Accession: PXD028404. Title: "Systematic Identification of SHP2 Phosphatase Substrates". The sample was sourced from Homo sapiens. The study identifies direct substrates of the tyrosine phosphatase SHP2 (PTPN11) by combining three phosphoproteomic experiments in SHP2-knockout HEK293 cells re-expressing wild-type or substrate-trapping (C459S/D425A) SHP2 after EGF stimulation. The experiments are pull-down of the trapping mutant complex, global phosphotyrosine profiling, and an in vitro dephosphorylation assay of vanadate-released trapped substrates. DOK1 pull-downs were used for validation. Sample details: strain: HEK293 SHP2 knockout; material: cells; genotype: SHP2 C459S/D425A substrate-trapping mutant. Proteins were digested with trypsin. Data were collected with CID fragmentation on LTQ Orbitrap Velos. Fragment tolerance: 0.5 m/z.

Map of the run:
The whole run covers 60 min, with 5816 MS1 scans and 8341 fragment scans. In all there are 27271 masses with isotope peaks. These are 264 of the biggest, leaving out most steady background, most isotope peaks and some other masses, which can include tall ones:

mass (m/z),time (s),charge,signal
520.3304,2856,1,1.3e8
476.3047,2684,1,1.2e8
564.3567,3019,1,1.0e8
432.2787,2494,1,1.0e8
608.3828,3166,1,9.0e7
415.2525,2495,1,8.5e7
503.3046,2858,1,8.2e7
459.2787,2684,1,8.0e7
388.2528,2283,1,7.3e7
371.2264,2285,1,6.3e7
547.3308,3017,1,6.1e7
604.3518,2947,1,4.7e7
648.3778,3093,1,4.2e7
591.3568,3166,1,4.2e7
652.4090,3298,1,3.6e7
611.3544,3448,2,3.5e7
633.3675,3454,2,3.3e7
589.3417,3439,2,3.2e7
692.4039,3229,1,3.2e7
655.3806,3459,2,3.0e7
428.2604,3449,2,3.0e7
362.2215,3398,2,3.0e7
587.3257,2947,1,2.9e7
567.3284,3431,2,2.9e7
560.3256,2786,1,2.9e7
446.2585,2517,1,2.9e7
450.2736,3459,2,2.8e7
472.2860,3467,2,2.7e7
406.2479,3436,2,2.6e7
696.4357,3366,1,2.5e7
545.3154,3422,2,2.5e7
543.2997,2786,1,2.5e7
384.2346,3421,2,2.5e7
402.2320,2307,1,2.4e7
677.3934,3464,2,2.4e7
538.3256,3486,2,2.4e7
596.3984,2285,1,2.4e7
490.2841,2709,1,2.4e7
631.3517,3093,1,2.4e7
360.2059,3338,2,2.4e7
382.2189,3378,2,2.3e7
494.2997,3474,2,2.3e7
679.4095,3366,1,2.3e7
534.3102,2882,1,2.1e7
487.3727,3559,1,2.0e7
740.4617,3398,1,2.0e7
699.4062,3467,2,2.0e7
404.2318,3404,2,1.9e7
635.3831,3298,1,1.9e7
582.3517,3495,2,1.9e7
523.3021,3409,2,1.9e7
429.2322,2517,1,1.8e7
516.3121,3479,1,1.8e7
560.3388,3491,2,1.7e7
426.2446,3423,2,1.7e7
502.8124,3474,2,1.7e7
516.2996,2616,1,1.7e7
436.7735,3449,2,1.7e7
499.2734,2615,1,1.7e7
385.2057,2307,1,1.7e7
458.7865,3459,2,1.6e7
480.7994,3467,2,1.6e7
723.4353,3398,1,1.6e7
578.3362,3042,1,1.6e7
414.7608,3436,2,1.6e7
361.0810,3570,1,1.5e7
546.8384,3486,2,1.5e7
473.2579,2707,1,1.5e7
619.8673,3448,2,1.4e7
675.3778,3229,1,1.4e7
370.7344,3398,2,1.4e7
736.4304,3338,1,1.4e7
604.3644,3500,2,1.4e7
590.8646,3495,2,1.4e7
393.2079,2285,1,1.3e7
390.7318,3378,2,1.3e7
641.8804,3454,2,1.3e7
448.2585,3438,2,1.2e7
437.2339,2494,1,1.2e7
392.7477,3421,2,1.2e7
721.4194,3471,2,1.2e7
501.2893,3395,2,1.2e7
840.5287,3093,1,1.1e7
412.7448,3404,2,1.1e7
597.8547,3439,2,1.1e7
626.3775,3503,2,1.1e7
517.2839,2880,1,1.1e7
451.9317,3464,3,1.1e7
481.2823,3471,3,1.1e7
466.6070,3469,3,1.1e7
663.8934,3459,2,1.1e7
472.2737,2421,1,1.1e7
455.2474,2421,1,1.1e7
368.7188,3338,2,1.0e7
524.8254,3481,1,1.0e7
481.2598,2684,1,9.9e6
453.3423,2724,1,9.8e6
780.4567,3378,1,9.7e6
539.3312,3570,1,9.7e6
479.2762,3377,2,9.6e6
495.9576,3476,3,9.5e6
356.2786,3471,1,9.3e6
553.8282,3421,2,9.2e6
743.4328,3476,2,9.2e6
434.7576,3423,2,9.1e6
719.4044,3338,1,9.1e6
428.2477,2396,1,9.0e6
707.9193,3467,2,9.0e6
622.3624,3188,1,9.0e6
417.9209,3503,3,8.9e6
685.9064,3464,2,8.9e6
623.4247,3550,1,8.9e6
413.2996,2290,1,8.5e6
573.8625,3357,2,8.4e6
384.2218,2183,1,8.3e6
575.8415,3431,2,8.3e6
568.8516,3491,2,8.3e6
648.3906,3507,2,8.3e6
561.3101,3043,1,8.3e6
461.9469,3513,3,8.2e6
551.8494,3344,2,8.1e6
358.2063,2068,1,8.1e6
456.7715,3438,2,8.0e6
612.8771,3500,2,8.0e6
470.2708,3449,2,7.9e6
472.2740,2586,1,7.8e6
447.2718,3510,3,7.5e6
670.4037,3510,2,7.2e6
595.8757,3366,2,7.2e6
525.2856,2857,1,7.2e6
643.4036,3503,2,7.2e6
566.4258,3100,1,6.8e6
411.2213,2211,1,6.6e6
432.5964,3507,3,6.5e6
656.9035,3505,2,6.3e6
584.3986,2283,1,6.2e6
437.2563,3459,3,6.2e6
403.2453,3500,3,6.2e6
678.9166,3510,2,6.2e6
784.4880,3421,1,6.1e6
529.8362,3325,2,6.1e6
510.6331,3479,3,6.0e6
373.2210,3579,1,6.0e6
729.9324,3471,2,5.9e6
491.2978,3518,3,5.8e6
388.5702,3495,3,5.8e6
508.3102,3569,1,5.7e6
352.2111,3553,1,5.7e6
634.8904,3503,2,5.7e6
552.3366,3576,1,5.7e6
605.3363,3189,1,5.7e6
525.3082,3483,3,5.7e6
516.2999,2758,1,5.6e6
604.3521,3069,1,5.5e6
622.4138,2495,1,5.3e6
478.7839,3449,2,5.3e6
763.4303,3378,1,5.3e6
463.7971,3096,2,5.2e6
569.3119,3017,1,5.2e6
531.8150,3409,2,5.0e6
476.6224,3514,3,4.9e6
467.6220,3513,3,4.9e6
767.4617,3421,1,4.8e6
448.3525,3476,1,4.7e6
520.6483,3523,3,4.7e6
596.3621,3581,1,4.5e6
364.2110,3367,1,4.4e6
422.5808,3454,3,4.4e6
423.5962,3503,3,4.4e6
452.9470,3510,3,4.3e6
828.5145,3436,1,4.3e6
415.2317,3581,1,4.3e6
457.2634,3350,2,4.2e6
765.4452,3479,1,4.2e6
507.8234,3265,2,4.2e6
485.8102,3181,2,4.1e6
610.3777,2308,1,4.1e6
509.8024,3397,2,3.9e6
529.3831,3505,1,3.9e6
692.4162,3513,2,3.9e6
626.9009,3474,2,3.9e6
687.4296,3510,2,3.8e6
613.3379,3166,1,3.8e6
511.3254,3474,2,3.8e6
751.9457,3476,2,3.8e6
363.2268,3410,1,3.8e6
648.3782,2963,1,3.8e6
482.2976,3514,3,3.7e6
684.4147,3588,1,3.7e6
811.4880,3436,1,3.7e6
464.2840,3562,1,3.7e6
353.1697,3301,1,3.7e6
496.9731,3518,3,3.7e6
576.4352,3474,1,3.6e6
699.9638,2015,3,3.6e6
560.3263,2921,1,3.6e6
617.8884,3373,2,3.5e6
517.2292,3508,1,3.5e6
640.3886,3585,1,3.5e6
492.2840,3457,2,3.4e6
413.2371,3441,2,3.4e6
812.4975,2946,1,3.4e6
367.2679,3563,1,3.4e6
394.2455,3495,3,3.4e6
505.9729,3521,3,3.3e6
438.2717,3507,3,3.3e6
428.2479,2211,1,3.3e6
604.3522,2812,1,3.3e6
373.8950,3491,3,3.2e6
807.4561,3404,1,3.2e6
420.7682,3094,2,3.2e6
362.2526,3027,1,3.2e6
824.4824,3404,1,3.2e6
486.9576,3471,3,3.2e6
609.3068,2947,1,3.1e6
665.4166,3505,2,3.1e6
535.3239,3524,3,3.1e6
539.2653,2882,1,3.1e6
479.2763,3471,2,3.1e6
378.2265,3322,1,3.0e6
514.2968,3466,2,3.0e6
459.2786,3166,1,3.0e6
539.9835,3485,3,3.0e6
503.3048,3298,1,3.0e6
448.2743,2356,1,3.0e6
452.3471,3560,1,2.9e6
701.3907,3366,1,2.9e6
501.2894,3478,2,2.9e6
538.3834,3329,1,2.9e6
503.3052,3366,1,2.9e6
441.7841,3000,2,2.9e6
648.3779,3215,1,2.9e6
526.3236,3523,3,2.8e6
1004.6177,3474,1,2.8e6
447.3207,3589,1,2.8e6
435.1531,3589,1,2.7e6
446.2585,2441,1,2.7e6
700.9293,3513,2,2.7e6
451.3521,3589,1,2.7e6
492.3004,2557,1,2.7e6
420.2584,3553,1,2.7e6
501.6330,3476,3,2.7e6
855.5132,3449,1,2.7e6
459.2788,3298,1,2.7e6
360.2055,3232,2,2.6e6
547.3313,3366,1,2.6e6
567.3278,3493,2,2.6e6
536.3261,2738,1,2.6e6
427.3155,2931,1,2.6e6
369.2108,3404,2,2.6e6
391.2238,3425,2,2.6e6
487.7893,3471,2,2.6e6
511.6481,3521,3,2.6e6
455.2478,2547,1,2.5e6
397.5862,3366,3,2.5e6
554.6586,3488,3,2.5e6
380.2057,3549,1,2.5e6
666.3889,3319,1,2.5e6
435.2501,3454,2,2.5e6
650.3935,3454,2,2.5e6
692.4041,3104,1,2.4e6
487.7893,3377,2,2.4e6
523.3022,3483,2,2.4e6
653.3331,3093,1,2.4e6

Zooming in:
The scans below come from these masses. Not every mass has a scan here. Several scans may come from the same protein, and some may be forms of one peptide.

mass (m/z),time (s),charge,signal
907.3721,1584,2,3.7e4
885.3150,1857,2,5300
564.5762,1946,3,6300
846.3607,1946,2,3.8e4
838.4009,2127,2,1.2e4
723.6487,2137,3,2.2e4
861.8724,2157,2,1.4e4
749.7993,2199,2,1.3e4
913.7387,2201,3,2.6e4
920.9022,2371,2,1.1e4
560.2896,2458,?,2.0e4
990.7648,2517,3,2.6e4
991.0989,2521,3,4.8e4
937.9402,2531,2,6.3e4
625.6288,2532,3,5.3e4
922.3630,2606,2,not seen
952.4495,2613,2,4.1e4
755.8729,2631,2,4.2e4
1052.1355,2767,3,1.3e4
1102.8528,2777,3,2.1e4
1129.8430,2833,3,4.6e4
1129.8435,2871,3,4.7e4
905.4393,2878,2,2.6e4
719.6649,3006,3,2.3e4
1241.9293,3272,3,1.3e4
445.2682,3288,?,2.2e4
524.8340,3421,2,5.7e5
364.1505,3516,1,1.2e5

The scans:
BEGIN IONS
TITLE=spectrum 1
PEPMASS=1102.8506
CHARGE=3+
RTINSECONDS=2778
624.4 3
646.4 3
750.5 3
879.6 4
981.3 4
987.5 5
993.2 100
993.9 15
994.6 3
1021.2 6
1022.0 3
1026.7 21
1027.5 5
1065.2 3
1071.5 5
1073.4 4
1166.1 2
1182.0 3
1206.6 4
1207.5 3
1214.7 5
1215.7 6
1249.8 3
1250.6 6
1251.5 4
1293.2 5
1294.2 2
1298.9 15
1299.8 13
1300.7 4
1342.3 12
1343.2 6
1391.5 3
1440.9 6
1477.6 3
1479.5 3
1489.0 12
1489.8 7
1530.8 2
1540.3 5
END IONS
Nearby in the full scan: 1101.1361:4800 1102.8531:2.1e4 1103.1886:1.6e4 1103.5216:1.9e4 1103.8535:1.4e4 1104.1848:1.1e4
Top hit: TQTPPVSPAPQPTEERLPSSPVY(ph)EDAASFK, probability 0.70; else TQTPPVSPAPQPTEERLPSSPVYEDAAS(ph)FK, probability 0.05; else TQTPPVSPAPQPTEERLPSS(ph)PVYEDAASFK, probability 0.05
Same sequence; the site is what is uncertain.
Ion assignments under the best match: y27³⁺ (993.2); y28³⁺ (1026.7); y17-H2O²⁺ (993.9); y23²⁺ (1298.9); y24²⁺ (1342.3); y27²⁺ (1489.0); y21²⁺ (1214.7); y10 (1206.6); b9 (879.6); y13 (1477.6); y10 iso1 (1207.5); b6 (624.4); y20²⁺ (1166.1)

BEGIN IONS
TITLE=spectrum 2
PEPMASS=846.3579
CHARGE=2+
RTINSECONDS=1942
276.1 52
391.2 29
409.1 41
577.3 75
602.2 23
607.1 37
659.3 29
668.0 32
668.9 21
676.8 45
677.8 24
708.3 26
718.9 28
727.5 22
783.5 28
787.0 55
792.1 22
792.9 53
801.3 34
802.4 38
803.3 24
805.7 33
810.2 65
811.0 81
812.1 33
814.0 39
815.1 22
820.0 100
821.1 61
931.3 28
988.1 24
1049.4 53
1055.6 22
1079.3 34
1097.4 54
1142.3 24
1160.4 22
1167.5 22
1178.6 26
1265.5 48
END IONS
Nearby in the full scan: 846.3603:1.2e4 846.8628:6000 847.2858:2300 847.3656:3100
Top hit: EPLSSETQY(ph)SVDTR, probability 0.95
Ion assignments: y5 (577.3); y8 (1049.4); y2 (276.1); y10 (1265.5); y11²⁺ (676.8); b4-H2O (409.1); y6-H2O (802.4); y3 (391.2); y7-NH3 (931.3); y9 (1178.6); y9-H2O (1160.4)

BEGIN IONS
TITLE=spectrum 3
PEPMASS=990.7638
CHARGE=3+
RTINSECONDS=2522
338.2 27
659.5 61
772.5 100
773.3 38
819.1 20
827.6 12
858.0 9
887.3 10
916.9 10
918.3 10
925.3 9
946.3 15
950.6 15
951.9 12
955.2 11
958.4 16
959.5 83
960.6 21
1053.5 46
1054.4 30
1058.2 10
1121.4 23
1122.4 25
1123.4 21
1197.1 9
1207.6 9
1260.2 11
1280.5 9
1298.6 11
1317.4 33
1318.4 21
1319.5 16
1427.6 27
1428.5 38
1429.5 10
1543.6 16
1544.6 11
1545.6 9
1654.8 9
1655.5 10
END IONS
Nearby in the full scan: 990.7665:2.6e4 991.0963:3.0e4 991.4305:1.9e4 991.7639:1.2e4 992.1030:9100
Top hit: AELSY(ph)RGPVSGTEPEPVYSM(ox)EAADYR, probability 0.80; else AELS(ph)YRGPVSGTEPEPVYSM(ox)EAADYR, probability 0.10
Same sequence; the site is what is uncertain.
Ion assignments under the best match: y13²⁺ (772.5); y17²⁺ (959.5); y11²⁺ (659.5); b9 (1053.5); y12-H2O (1428.5); y11 or b24²⁺ (1317.4); b9 iso1 (1054.4); b13 (1427.6); y2 (338.2); b10-H2O (1122.4); y9 (1121.4); b10-H2O iso1 (1123.4); y8 (958.4); y13 (1543.6); b15²⁺ (827.6); y13 iso1 (1544.6); b12 (1298.6); y15²⁺ (887.3); y12-H2O iso1 (1429.5); b17-NH3²⁺ or b17-H2O²⁺ (916.9); b17²⁺ (925.3); b12-H2O (1280.5)

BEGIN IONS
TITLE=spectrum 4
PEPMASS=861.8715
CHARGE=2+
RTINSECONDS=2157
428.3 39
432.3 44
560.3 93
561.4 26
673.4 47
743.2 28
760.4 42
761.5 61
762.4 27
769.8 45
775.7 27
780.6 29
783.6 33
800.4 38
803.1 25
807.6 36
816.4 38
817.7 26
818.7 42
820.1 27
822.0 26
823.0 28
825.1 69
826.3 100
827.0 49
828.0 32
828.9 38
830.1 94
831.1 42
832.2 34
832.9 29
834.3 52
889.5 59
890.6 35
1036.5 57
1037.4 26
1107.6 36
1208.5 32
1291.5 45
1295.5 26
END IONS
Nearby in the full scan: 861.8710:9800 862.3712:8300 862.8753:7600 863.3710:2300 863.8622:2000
Top hit: ALY(ph)STAM(ox)ESIQGEAR, probability 0.99
Ion assignments: y5 (560.3); y8 (889.5); y9 (1036.5); b7 (834.3); y6 (673.4); y13²⁺ (769.8); b11 (1291.5); y4 (432.3); y7 (760.4); b3 (428.3); y10 (1107.6); y8 iso1 (890.6); y11 (1208.5); y9 iso1 (1037.4); y5 iso1 (561.4); y14-H2O²⁺ (817.7); y12 (1295.5)

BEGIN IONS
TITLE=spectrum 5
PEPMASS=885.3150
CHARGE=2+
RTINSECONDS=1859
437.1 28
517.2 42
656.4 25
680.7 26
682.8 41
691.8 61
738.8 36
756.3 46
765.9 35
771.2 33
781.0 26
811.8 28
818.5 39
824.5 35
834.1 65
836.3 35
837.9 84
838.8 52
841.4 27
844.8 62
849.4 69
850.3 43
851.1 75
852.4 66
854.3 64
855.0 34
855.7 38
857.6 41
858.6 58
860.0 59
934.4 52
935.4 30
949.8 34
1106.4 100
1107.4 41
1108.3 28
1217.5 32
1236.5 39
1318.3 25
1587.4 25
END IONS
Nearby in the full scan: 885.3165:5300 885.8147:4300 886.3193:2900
Top hit: EEEM(ox)EGDY(ph)QETWK, probability 0.85; else EEEM(ox)EGDYQET(ph)WK, probability 0.05
Same sequence; the site is what is uncertain.
Ion assignments under the best match: y8 (1106.4); y10²⁺ (691.8); y6 (934.4); y11²⁺ (756.3); b4-H2O (517.2); y8 iso1 (1107.4); b7 (836.3); y6 iso1 (935.4); y12-H2O²⁺ (811.8); b10-H2O (1318.3)

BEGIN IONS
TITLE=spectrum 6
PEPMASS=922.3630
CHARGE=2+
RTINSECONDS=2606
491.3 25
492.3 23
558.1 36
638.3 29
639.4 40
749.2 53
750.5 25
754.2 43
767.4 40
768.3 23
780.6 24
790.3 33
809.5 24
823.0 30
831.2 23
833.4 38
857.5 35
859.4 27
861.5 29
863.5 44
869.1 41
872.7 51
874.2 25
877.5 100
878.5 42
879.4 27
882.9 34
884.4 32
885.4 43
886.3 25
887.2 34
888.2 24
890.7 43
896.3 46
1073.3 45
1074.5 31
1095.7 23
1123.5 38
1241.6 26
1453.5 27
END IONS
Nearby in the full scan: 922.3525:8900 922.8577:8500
Top hit: M(ox)NEY(ph)SNIEEFAEGSK, probability 0.60; else M(ox)NEYS(ph)NIEEFAEGSK, probability 0.30
Same sequence; the site is what is uncertain.
Ion assignments under the best match: y8 (896.3); y7 (767.4); y10 (1123.5); y6 (638.3); y12 (1453.5); y5 (491.3); y7 iso1 (768.3)

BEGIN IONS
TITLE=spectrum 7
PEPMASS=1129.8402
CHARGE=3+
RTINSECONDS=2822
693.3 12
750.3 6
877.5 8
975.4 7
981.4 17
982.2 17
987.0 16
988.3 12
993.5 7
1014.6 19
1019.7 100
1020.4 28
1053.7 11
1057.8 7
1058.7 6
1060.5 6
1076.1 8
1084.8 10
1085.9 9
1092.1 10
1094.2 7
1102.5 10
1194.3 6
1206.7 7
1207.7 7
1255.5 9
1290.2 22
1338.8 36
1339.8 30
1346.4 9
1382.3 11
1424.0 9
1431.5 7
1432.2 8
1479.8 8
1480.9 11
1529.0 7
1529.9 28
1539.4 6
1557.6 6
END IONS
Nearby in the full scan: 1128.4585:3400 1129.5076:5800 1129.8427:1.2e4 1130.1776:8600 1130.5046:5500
Top hit: TQTPPVSPAPQPTEERLPSS(ph)PVY(ph)EDAASFK as its M+1 isotope, probability 0.40; else TQTPPVSPAPQPTEERLPSS(ph)PVYEDAAS(ph)FK as its M+1 isotope, probability 0.15; else TQTPPVSPAPQPTEERLPS(ph)SPVY(ph)EDAASFK as its M+1 isotope, probability 0.10; else TQTPPVSPAPQPTEERLPS(ph)S(ph)PVYEDAASFK as its M+1 isotope, probability 0.05
Same sequence; the site is what is uncertain.
Ion assignments under the best match: y27³⁺ (1019.7); y23²⁺ (1338.8); y22²⁺ (1290.2); b7-H2O (693.3); y24²⁺ (1382.3); b25-H2O²⁺ or b25-NH3²⁺ (1424.0); y27-H3PO4²⁺ (1479.8); y27²⁺ (1529.0); y8-NH3 (993.5); y7-NH3 (750.3); y13 (1557.6)

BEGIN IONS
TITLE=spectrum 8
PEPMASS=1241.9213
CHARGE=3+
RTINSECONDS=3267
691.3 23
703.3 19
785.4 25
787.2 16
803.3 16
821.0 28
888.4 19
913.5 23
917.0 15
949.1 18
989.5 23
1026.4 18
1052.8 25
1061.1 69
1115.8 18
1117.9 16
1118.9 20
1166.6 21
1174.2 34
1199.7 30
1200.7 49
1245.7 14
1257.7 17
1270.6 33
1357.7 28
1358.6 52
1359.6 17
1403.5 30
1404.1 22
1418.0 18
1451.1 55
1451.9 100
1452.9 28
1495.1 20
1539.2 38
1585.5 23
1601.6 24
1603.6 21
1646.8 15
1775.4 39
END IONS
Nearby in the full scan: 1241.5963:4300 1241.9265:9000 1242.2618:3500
Top hit: T(ph)SAGSYSSPPPAPYSAPQAPALSVTGPITAN(deam)SEQIAR as its M+1 isotope, probability 0.60; else TSAGSY(ph)SSPPPAPYSAPQAPALSVTGPITANSEQIAR as its M+2 isotope, probability 0.15
Ion assignments under the best match: y29²⁺ (1451.9); y13 (1358.6); y11 (1200.7); y31²⁺ (1539.2); b24-H2O²⁺ (1174.2); y25²⁺ (1270.6); y28²⁺ (1403.5); y21-H2O²⁺ (1052.8); b16 (1601.6); y18²⁺ (913.5); b30-H3PO4²⁺ (1404.1); y30²⁺ (1495.1); y6 (703.3); y19²⁺ or b20-H3PO4²⁺ (949.1); b29²⁺ (1418.0); y12 (1257.7); y13 iso1 (1359.6); b8-H2O (803.3)

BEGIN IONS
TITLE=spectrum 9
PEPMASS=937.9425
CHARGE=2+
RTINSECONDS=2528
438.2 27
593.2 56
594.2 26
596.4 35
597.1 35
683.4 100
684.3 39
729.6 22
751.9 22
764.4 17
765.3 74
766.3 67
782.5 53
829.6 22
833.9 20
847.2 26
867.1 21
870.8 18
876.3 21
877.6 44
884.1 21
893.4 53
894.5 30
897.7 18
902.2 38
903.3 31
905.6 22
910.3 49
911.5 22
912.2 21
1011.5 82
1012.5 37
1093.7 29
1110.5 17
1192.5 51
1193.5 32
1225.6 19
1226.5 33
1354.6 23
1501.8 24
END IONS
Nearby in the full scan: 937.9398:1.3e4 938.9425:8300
Top hit: NASTFEDVTQVSSAYQK, probability 0.99
Ion assignments: y6 (683.4); y9 (1011.5); b7 (765.3); y7 (782.5); b11 (1192.5); y8 (910.3); y6 iso1 (684.3); y9 iso1 (1012.5); y5 (596.4); b11 iso1 (1193.5); b10 or y10-NH3 (1093.7); y3 (438.2); b8-NH3 (847.2); y13 (1501.8); y12 (1354.6); y11 (1225.6); y7-H2O (764.4); y10 (1110.5)

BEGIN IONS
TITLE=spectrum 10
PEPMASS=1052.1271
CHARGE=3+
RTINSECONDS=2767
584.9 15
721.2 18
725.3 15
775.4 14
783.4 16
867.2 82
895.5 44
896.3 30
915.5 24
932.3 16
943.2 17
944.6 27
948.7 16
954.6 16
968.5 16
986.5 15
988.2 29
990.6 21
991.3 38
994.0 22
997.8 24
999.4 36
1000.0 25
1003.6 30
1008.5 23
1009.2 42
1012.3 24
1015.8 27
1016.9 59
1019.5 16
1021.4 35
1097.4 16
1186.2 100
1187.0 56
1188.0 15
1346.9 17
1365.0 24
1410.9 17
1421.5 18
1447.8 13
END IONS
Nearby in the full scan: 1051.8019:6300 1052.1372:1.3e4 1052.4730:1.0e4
Top hit: GPTSGPQSAPQIY(ph)GPPQY(ph)NIQYSSSAAVK as its M+1 isotope, probability 0.25; else GPTSGPQSAPQIY(ph)GPPQYNIQYS(ph)SSAAVK as its M+1 isotope, probability 0.10; else GPTSGPQSAPQIY(ph)GPPQYNIQYSS(ph)SAAVK as its M+1 isotope, probability 0.05; else GPTSGPQSAPQIY(ph)GPPQYNIQY(ph)SSSAAVK as its M+1 isotope, probability 0.05
Same sequence; the site is what is uncertain.
Ion assignments under the best match: y20²⁺ (1186.2); y15²⁺ (867.2); y17²⁺ (1016.9); y16²⁺ (895.5); b18²⁺ (994.0); b11-H2O (990.6); b9 (783.4)

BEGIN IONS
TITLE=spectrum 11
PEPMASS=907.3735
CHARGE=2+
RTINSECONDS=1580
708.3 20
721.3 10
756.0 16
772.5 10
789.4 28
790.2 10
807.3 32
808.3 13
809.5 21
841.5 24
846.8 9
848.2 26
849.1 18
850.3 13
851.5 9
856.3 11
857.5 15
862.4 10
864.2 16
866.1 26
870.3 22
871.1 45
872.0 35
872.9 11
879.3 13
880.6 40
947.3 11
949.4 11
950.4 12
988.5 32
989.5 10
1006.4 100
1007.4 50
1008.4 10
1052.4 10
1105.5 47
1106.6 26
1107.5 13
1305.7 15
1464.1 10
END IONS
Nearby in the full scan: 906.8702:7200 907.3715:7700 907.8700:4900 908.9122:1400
Top hit: DSM(ox)SAAEVGTGQY(ph)ATTK as its M+1 isotope, probability 0.40; else DSM(ox)SAAEVGTGQYAT(ph)TK as its M+1 isotope, probability 0.25; else DSM(ox)SAAEVGTGQYATT(ph)K as its M+1 isotope, probability 0.20; else DSM(ox)SAAEVGT(ph)GQYATTK as its M+1 isotope, probability 0.05
Same sequence; the site is what is uncertain.
Ion assignments under the best match: y9 (1006.4); y9 iso1 (1007.4); y10 (1105.5); b8 (807.3); b8-H2O (789.4); y10 iso1 (1106.6); b7 (708.3); y12 (1305.7); b8 iso1 (808.3); y8 (949.4); b10-H2O (947.3); b8-H2O iso1 (790.2)

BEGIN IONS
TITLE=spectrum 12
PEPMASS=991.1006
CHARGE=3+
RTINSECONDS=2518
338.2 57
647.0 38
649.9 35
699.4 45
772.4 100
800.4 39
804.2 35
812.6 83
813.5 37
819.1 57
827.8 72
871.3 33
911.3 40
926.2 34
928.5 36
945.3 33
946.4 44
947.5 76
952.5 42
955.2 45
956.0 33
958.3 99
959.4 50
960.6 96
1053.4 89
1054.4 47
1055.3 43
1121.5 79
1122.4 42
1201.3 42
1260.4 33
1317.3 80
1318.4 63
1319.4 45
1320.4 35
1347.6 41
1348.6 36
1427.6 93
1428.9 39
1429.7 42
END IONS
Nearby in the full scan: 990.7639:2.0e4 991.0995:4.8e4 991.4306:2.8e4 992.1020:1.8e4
Top hit: AELSY(ph)RGPVSGTEPEPVYSM(ox)EAADYR as its M+1 isotope, probability 0.65; else AELSYRGPVSGTEPEPVY(ph)SM(ox)EAADYR as its M+1 isotope, probability 0.10; else AELS(ph)YRGPVSGTEPEPVYSM(ox)EAADYR as its M+1 isotope, probability 0.10
Same sequence; the site is what is uncertain.
Ion assignments under the best match: y13²⁺ (772.4); y8 (958.3); b13 (1427.6); b9 (1053.4); b24²⁺ (1317.3); y9 (1121.5); y2 (338.2); b9 iso1 (1054.4); y9 iso1 (1122.4); b6 (800.4); b12²⁺ (649.9); y7 (871.3)

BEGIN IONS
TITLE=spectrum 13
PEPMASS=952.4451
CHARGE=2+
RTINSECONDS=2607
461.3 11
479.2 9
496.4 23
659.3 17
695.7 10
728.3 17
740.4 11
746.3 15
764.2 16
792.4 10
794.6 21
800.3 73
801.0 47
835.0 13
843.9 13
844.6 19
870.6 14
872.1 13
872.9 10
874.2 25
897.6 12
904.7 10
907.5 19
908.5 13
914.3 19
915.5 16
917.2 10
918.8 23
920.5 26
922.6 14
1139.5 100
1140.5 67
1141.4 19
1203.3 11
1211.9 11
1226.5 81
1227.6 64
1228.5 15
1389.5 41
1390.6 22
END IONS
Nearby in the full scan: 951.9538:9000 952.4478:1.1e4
Top hit: ESSPLYSPTFSDSTSAVK as its M+1 isotope, probability 0.90
Ion assignments: y11 (1139.5); y12 (1226.5); y15²⁺ (800.3); y11 iso1 (1140.5); y12 iso1 (1227.6); y13 (1389.5); y13 iso1 (1390.6); b6-H2O (659.3); b7 (764.2); b7-H2O (746.3); y16²⁺ (843.9)

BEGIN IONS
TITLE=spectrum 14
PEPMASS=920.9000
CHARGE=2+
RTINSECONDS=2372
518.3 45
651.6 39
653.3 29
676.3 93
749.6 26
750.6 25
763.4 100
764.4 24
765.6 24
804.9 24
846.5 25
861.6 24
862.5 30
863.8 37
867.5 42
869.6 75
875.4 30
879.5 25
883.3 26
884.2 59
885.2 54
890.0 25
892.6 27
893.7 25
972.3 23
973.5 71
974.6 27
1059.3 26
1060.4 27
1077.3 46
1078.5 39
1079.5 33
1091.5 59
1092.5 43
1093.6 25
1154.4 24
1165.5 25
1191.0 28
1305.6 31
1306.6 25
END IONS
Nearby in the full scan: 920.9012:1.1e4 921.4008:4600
Top hit: ASTFEDVTQVSSAY(ph)QK, probability 0.75; else ASTFEDVTQVSS(ph)AYQK, probability 0.20
Same sequence; the site is what is uncertain.
Ion assignments under the best match: y6 (763.4); y5 (676.3); y9 (1091.5); y3 (518.3); y9 iso1 (1092.5); y11 (1305.6); y7 (862.5); y11²⁺ (653.3); b11 (1165.5); y11 iso1 (1306.6); y6 iso1 (764.4)

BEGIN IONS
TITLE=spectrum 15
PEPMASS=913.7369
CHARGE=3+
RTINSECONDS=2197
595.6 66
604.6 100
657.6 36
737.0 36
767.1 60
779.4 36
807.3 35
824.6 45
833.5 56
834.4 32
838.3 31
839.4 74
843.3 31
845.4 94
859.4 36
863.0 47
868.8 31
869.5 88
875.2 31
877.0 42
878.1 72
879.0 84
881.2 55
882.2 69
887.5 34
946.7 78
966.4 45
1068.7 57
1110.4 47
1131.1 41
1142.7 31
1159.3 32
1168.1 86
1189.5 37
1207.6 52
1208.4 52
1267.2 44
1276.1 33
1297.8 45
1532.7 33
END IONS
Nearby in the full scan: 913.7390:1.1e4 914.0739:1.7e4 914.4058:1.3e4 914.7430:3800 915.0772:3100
Top hit: TSSESIY(ph)SRPGSSIPGSPGHTIY(ph)AK, probability 0.55; else TSSES(ph)IYSRPGSSIPGSPGHTIY(ph)AK, probability 0.15; else TSS(ph)ESIYSRPGSSIPGSPGHTIY(ph)AK, probability 0.05
Same sequence; the site is what is uncertain.
Ion assignments under the best match: y7 (869.5); y21²⁺ (1168.1); y18²⁺ (946.7); b14²⁺ (767.1); y11 (1207.6); y10 (1110.4); y8 (966.4); b17²⁺ (887.5); b14 (1532.7); y23²⁺ (1276.1)

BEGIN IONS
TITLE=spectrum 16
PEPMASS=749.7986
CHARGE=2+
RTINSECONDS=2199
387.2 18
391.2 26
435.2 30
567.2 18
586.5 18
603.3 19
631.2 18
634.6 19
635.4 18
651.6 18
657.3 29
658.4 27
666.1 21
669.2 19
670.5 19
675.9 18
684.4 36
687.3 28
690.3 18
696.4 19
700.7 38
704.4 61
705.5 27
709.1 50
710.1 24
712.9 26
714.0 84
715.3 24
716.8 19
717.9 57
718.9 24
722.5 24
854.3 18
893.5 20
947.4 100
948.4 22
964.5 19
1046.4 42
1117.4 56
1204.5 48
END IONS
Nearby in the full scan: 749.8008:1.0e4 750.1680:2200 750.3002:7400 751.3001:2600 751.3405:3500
Top hit: M(ox)M(ox)SAVY(ph)AELESR, probability 0.98
Ion assignments: y7 (947.4); y6 (704.4); y9 (1117.4); y10 (1204.5); y8 (1046.4); b4-H2O (435.2); y6-NH3 (687.3); y6 iso1 (705.5); y3 (391.2); y7 iso1 (948.4)

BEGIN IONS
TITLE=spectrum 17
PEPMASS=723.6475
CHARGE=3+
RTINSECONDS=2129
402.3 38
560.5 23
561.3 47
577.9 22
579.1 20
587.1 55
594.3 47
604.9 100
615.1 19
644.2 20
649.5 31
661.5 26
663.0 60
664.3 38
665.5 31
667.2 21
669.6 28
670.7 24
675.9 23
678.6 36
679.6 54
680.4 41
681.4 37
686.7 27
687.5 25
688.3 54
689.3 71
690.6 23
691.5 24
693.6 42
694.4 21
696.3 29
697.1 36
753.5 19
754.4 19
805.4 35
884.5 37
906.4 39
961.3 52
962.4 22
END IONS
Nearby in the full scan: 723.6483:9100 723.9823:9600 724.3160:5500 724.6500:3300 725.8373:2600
Top hit: LEGM(ox)LSQSVSSQY(ph)NM(ox)AGVR, probability 0.90
Ion assignments: y10²⁺ (604.9); y6 (663.0); b9 (961.3); y9²⁺ (561.3); y7 (906.4); y4 (402.3); b15²⁺ (884.5); y14²⁺ (805.4); b9 iso1 (962.4)

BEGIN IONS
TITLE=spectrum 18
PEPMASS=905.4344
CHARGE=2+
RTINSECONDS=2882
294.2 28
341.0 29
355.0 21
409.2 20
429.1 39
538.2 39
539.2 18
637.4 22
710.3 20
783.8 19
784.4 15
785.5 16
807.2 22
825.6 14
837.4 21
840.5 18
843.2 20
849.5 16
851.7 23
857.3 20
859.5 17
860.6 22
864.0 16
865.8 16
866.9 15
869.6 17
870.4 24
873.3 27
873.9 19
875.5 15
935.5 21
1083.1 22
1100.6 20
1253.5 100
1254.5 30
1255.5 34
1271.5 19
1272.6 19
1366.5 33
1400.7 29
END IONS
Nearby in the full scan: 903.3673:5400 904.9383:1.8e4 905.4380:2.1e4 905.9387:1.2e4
Top hit: LEAELGNM(ox)QGLVEDFK as its M+1 isotope, probability 0.90
Ion assignments: y11 (1253.5); y4 (538.2); y12 (1366.5); y11 iso1 (1254.5); b13 (1400.7); y2 (294.2); y5 (637.4); y8 (935.5); b8-NH3 (857.3); y3 (409.2); b7-NH3 (710.3); y14²⁺ (783.8); b12 (1271.5); b12 iso1 (1272.6); y4 iso1 (539.2)

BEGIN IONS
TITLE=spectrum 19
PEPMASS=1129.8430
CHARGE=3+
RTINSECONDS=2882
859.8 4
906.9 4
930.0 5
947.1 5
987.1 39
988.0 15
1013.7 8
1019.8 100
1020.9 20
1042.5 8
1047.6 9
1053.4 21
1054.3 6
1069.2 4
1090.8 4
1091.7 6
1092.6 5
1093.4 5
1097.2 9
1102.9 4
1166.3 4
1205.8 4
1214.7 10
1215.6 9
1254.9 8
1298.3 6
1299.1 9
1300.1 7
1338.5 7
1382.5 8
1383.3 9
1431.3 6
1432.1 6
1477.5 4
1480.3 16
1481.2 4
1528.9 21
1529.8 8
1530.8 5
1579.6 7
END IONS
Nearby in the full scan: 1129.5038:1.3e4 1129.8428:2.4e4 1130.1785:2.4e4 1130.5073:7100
Top hit: TQTPPVS(ph)PAPQPTEERLPSS(ph)PVYEDAASFK as its M+1 isotope, probability 0.30; else TQTPPVS(ph)PAPQPTEERLPSSPVY(ph)EDAASFK as its M+1 isotope, probability 0.15; else TQTPPVS(ph)PAPQPTEERLPSSPVYEDAAS(ph)FK as its M+1 isotope, probability 0.10; else TQTPPVSPAPQPTEERLPSS(ph)PVY(ph)EDAASFK as its M+1 isotope, probability 0.05
Same sequence; the site is what is uncertain.
Ion assignments under the best match: y27³⁺ (1019.8); y26³⁺ or y27-H3PO4³⁺ (987.1); y18²⁺ or y28³⁺ (1053.4); y27²⁺ (1528.9); y26²⁺ (1480.3); y21²⁺ (1214.7); b19²⁺ (1047.6); precursor-H3PO4³⁺ (1097.2); y24²⁺ or b13 (1382.5); y26-H3PO4²⁺ (1431.3); y13 (1477.5)

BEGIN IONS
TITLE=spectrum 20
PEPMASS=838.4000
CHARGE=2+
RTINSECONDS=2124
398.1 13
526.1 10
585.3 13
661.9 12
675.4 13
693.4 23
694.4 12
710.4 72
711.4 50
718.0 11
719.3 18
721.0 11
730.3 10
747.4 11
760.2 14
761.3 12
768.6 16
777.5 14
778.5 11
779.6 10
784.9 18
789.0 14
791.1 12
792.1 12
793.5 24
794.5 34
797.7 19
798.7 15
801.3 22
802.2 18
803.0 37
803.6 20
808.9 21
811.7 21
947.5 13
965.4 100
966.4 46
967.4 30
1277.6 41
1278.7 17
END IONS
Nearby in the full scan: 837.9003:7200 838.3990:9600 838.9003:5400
Top hit: no confident match

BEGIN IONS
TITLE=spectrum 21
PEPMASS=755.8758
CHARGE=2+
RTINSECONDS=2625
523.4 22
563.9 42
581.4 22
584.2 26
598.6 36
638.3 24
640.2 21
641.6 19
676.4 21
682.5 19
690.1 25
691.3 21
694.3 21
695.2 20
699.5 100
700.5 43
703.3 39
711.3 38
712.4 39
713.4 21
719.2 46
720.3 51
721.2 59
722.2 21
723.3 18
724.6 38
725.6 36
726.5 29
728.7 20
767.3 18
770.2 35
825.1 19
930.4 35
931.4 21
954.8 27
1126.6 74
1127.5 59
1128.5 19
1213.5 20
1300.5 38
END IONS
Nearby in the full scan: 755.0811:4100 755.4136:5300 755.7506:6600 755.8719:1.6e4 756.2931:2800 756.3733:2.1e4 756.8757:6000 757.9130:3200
Top hit: LPSSPVYEDAASFK, probability 0.99
Ion assignments: y13²⁺ (699.5); y10 (1126.6); y10 iso1 (1127.5); y10²⁺ (563.9); y12 (1300.5); y8 (930.4); y6 (638.3); y5 (523.4); b6 (581.4); y8 iso1 (931.4); y11 (1213.5); y7 (767.3)

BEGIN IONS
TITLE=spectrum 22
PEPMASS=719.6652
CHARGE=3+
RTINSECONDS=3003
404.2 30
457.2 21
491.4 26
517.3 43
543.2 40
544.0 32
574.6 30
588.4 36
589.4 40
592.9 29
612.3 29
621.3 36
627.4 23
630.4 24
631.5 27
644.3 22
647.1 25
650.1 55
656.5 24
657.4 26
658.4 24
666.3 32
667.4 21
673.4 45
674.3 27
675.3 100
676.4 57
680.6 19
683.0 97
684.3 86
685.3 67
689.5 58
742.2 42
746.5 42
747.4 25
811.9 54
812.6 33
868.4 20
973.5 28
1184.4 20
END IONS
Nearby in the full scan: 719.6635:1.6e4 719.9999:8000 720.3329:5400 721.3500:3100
Top hit: TVTY(ph)EDPQAVGGLASALDNR, probability 0.75; else T(ph)VTYEDPQAVGGLASALDNR, probability 0.10; else TVT(ph)YEDPQAVGGLASALDNR, probability 0.05
Same sequence; the site is what is uncertain.
Ion assignments under the best match: y6 (675.3); y6 iso1 (676.4); b12²⁺ (650.1); b16-H2O²⁺ (811.9); y4 (517.3); b14²⁺ or y15²⁺ (742.2); y7 (746.5); y5 (588.4); b11²⁺ (621.3); y3 (404.2); b10²⁺ (592.9); b11-H2O²⁺ (612.3); y10 (973.5); y6-H2O (657.4); y7 iso1 (747.4); y13-H2O²⁺ (627.4); b17-H2O²⁺ or b7-H2O (868.4); b10 (1184.4)

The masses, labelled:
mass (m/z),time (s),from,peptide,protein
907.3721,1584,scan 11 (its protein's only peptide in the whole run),DSM(ox)SAAEVGTGQY(ph)ATTK as its M+1 isotope (site uncertain),EPB41L3 (or a close relative) (rests on one peptide)
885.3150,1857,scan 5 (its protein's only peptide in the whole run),EEEM(ox)EGDY(ph)QETWK (site uncertain),ELOA (rests on one peptide)
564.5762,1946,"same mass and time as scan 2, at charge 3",EPLSSETQY(ph)SVDTR,PIP5K1A (or a close relative)
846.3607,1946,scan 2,EPLSSETQY(ph)SVDTR,PIP5K1A (or a close relative)
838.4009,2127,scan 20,not assigned,-
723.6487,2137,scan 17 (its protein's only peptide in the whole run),LEGM(ox)LSQSVSSQY(ph)NM(ox)AGVR,CLNS1A (rests on one peptide)
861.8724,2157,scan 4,ALY(ph)STAM(ox)ESIQGEAR,PIP5K1A (or a close relative)
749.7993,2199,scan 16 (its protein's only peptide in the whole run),M(ox)M(ox)SAVY(ph)AELESR,GRID2IP (rests on one peptide)
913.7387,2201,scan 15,TSSESIY(ph)SRPGSSIPGSPGHTIY(ph)AK (uncertain),"ABLIM1, if the peptide is right"
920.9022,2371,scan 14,ASTFEDVTQVSSAY(ph)QK (site uncertain),CTTN
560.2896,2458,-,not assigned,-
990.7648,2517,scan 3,AELSY(ph)RGPVSGTEPEPVYSM(ox)EAADYR (site uncertain),CTTN
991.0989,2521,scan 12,AELSY(ph)RGPVSGTEPEPVYSM(ox)EAADYR as its M+1 isotope (site uncertain),CTTN
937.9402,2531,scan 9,NASTFEDVTQVSSAYQK,CTTN
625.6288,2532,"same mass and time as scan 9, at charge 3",NASTFEDVTQVSSAYQK,CTTN
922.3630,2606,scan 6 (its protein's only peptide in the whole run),M(ox)NEY(ph)SNIEEFAEGSK (site uncertain),HNRNPDL (rests on one peptide)
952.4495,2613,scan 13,ESSPLYSPTFSDSTSAVK as its M+1 isotope,MAP1B
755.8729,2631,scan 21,LPSSPVYEDAASFK,CTTN
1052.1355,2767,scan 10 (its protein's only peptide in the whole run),GPTSGPQSAPQIY(ph)GPPQY(ph)NIQYSSSAAVK as its M+1 isotope (only a guess),"ERBIN, if the peptide is right (rests on one peptide)"
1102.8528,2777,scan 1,TQTPPVSPAPQPTEERLPSSPVY(ph)EDAASFK (site uncertain),CTTN
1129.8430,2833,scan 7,TQTPPVSPAPQPTEERLPSS(ph)PVY(ph)EDAASFK as its M+1 isotope (only a guess),"CTTN, if the peptide is right"
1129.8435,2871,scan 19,TQTPPVS(ph)PAPQPTEERLPSS(ph)PVYEDAASFK as its M+1 isotope (only a guess),"CTTN, if the peptide is right"
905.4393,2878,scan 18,LEAELGNM(ox)QGLVEDFK as its M+1 isotope,KRT8 (or a close relative)
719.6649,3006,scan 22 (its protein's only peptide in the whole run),TVTY(ph)EDPQAVGGLASALDNR (site uncertain),TOM1L2 (rests on one peptide)
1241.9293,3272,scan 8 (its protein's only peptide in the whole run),T(ph)SAGSYSSPPPAPYSAPQAPALSVTGPITAN(deam)SEQIAR as its M+1 isotope (uncertain),"TOM1L2, if the peptide is right (rests on one peptide)"
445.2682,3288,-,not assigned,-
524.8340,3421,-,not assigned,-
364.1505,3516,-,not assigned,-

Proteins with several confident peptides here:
- Scans 1, 3, 9, 12, 14 and 21: 5 peptides of Src substrate cortactin (CTTN, Q14247). These scans cover residues 320-336 and 399-454 of its 550 residues. Scans 7 and 19 may belong here too.
- Scans 2 and 4: 2 peptides of Phosphatidylinositol 4-phosphate 5-kinase type-1 alpha (PIP5K1A, Q99755). These scans cover residues 338-351 and 358-372 of its 562 residues. Each could also come from a close relative.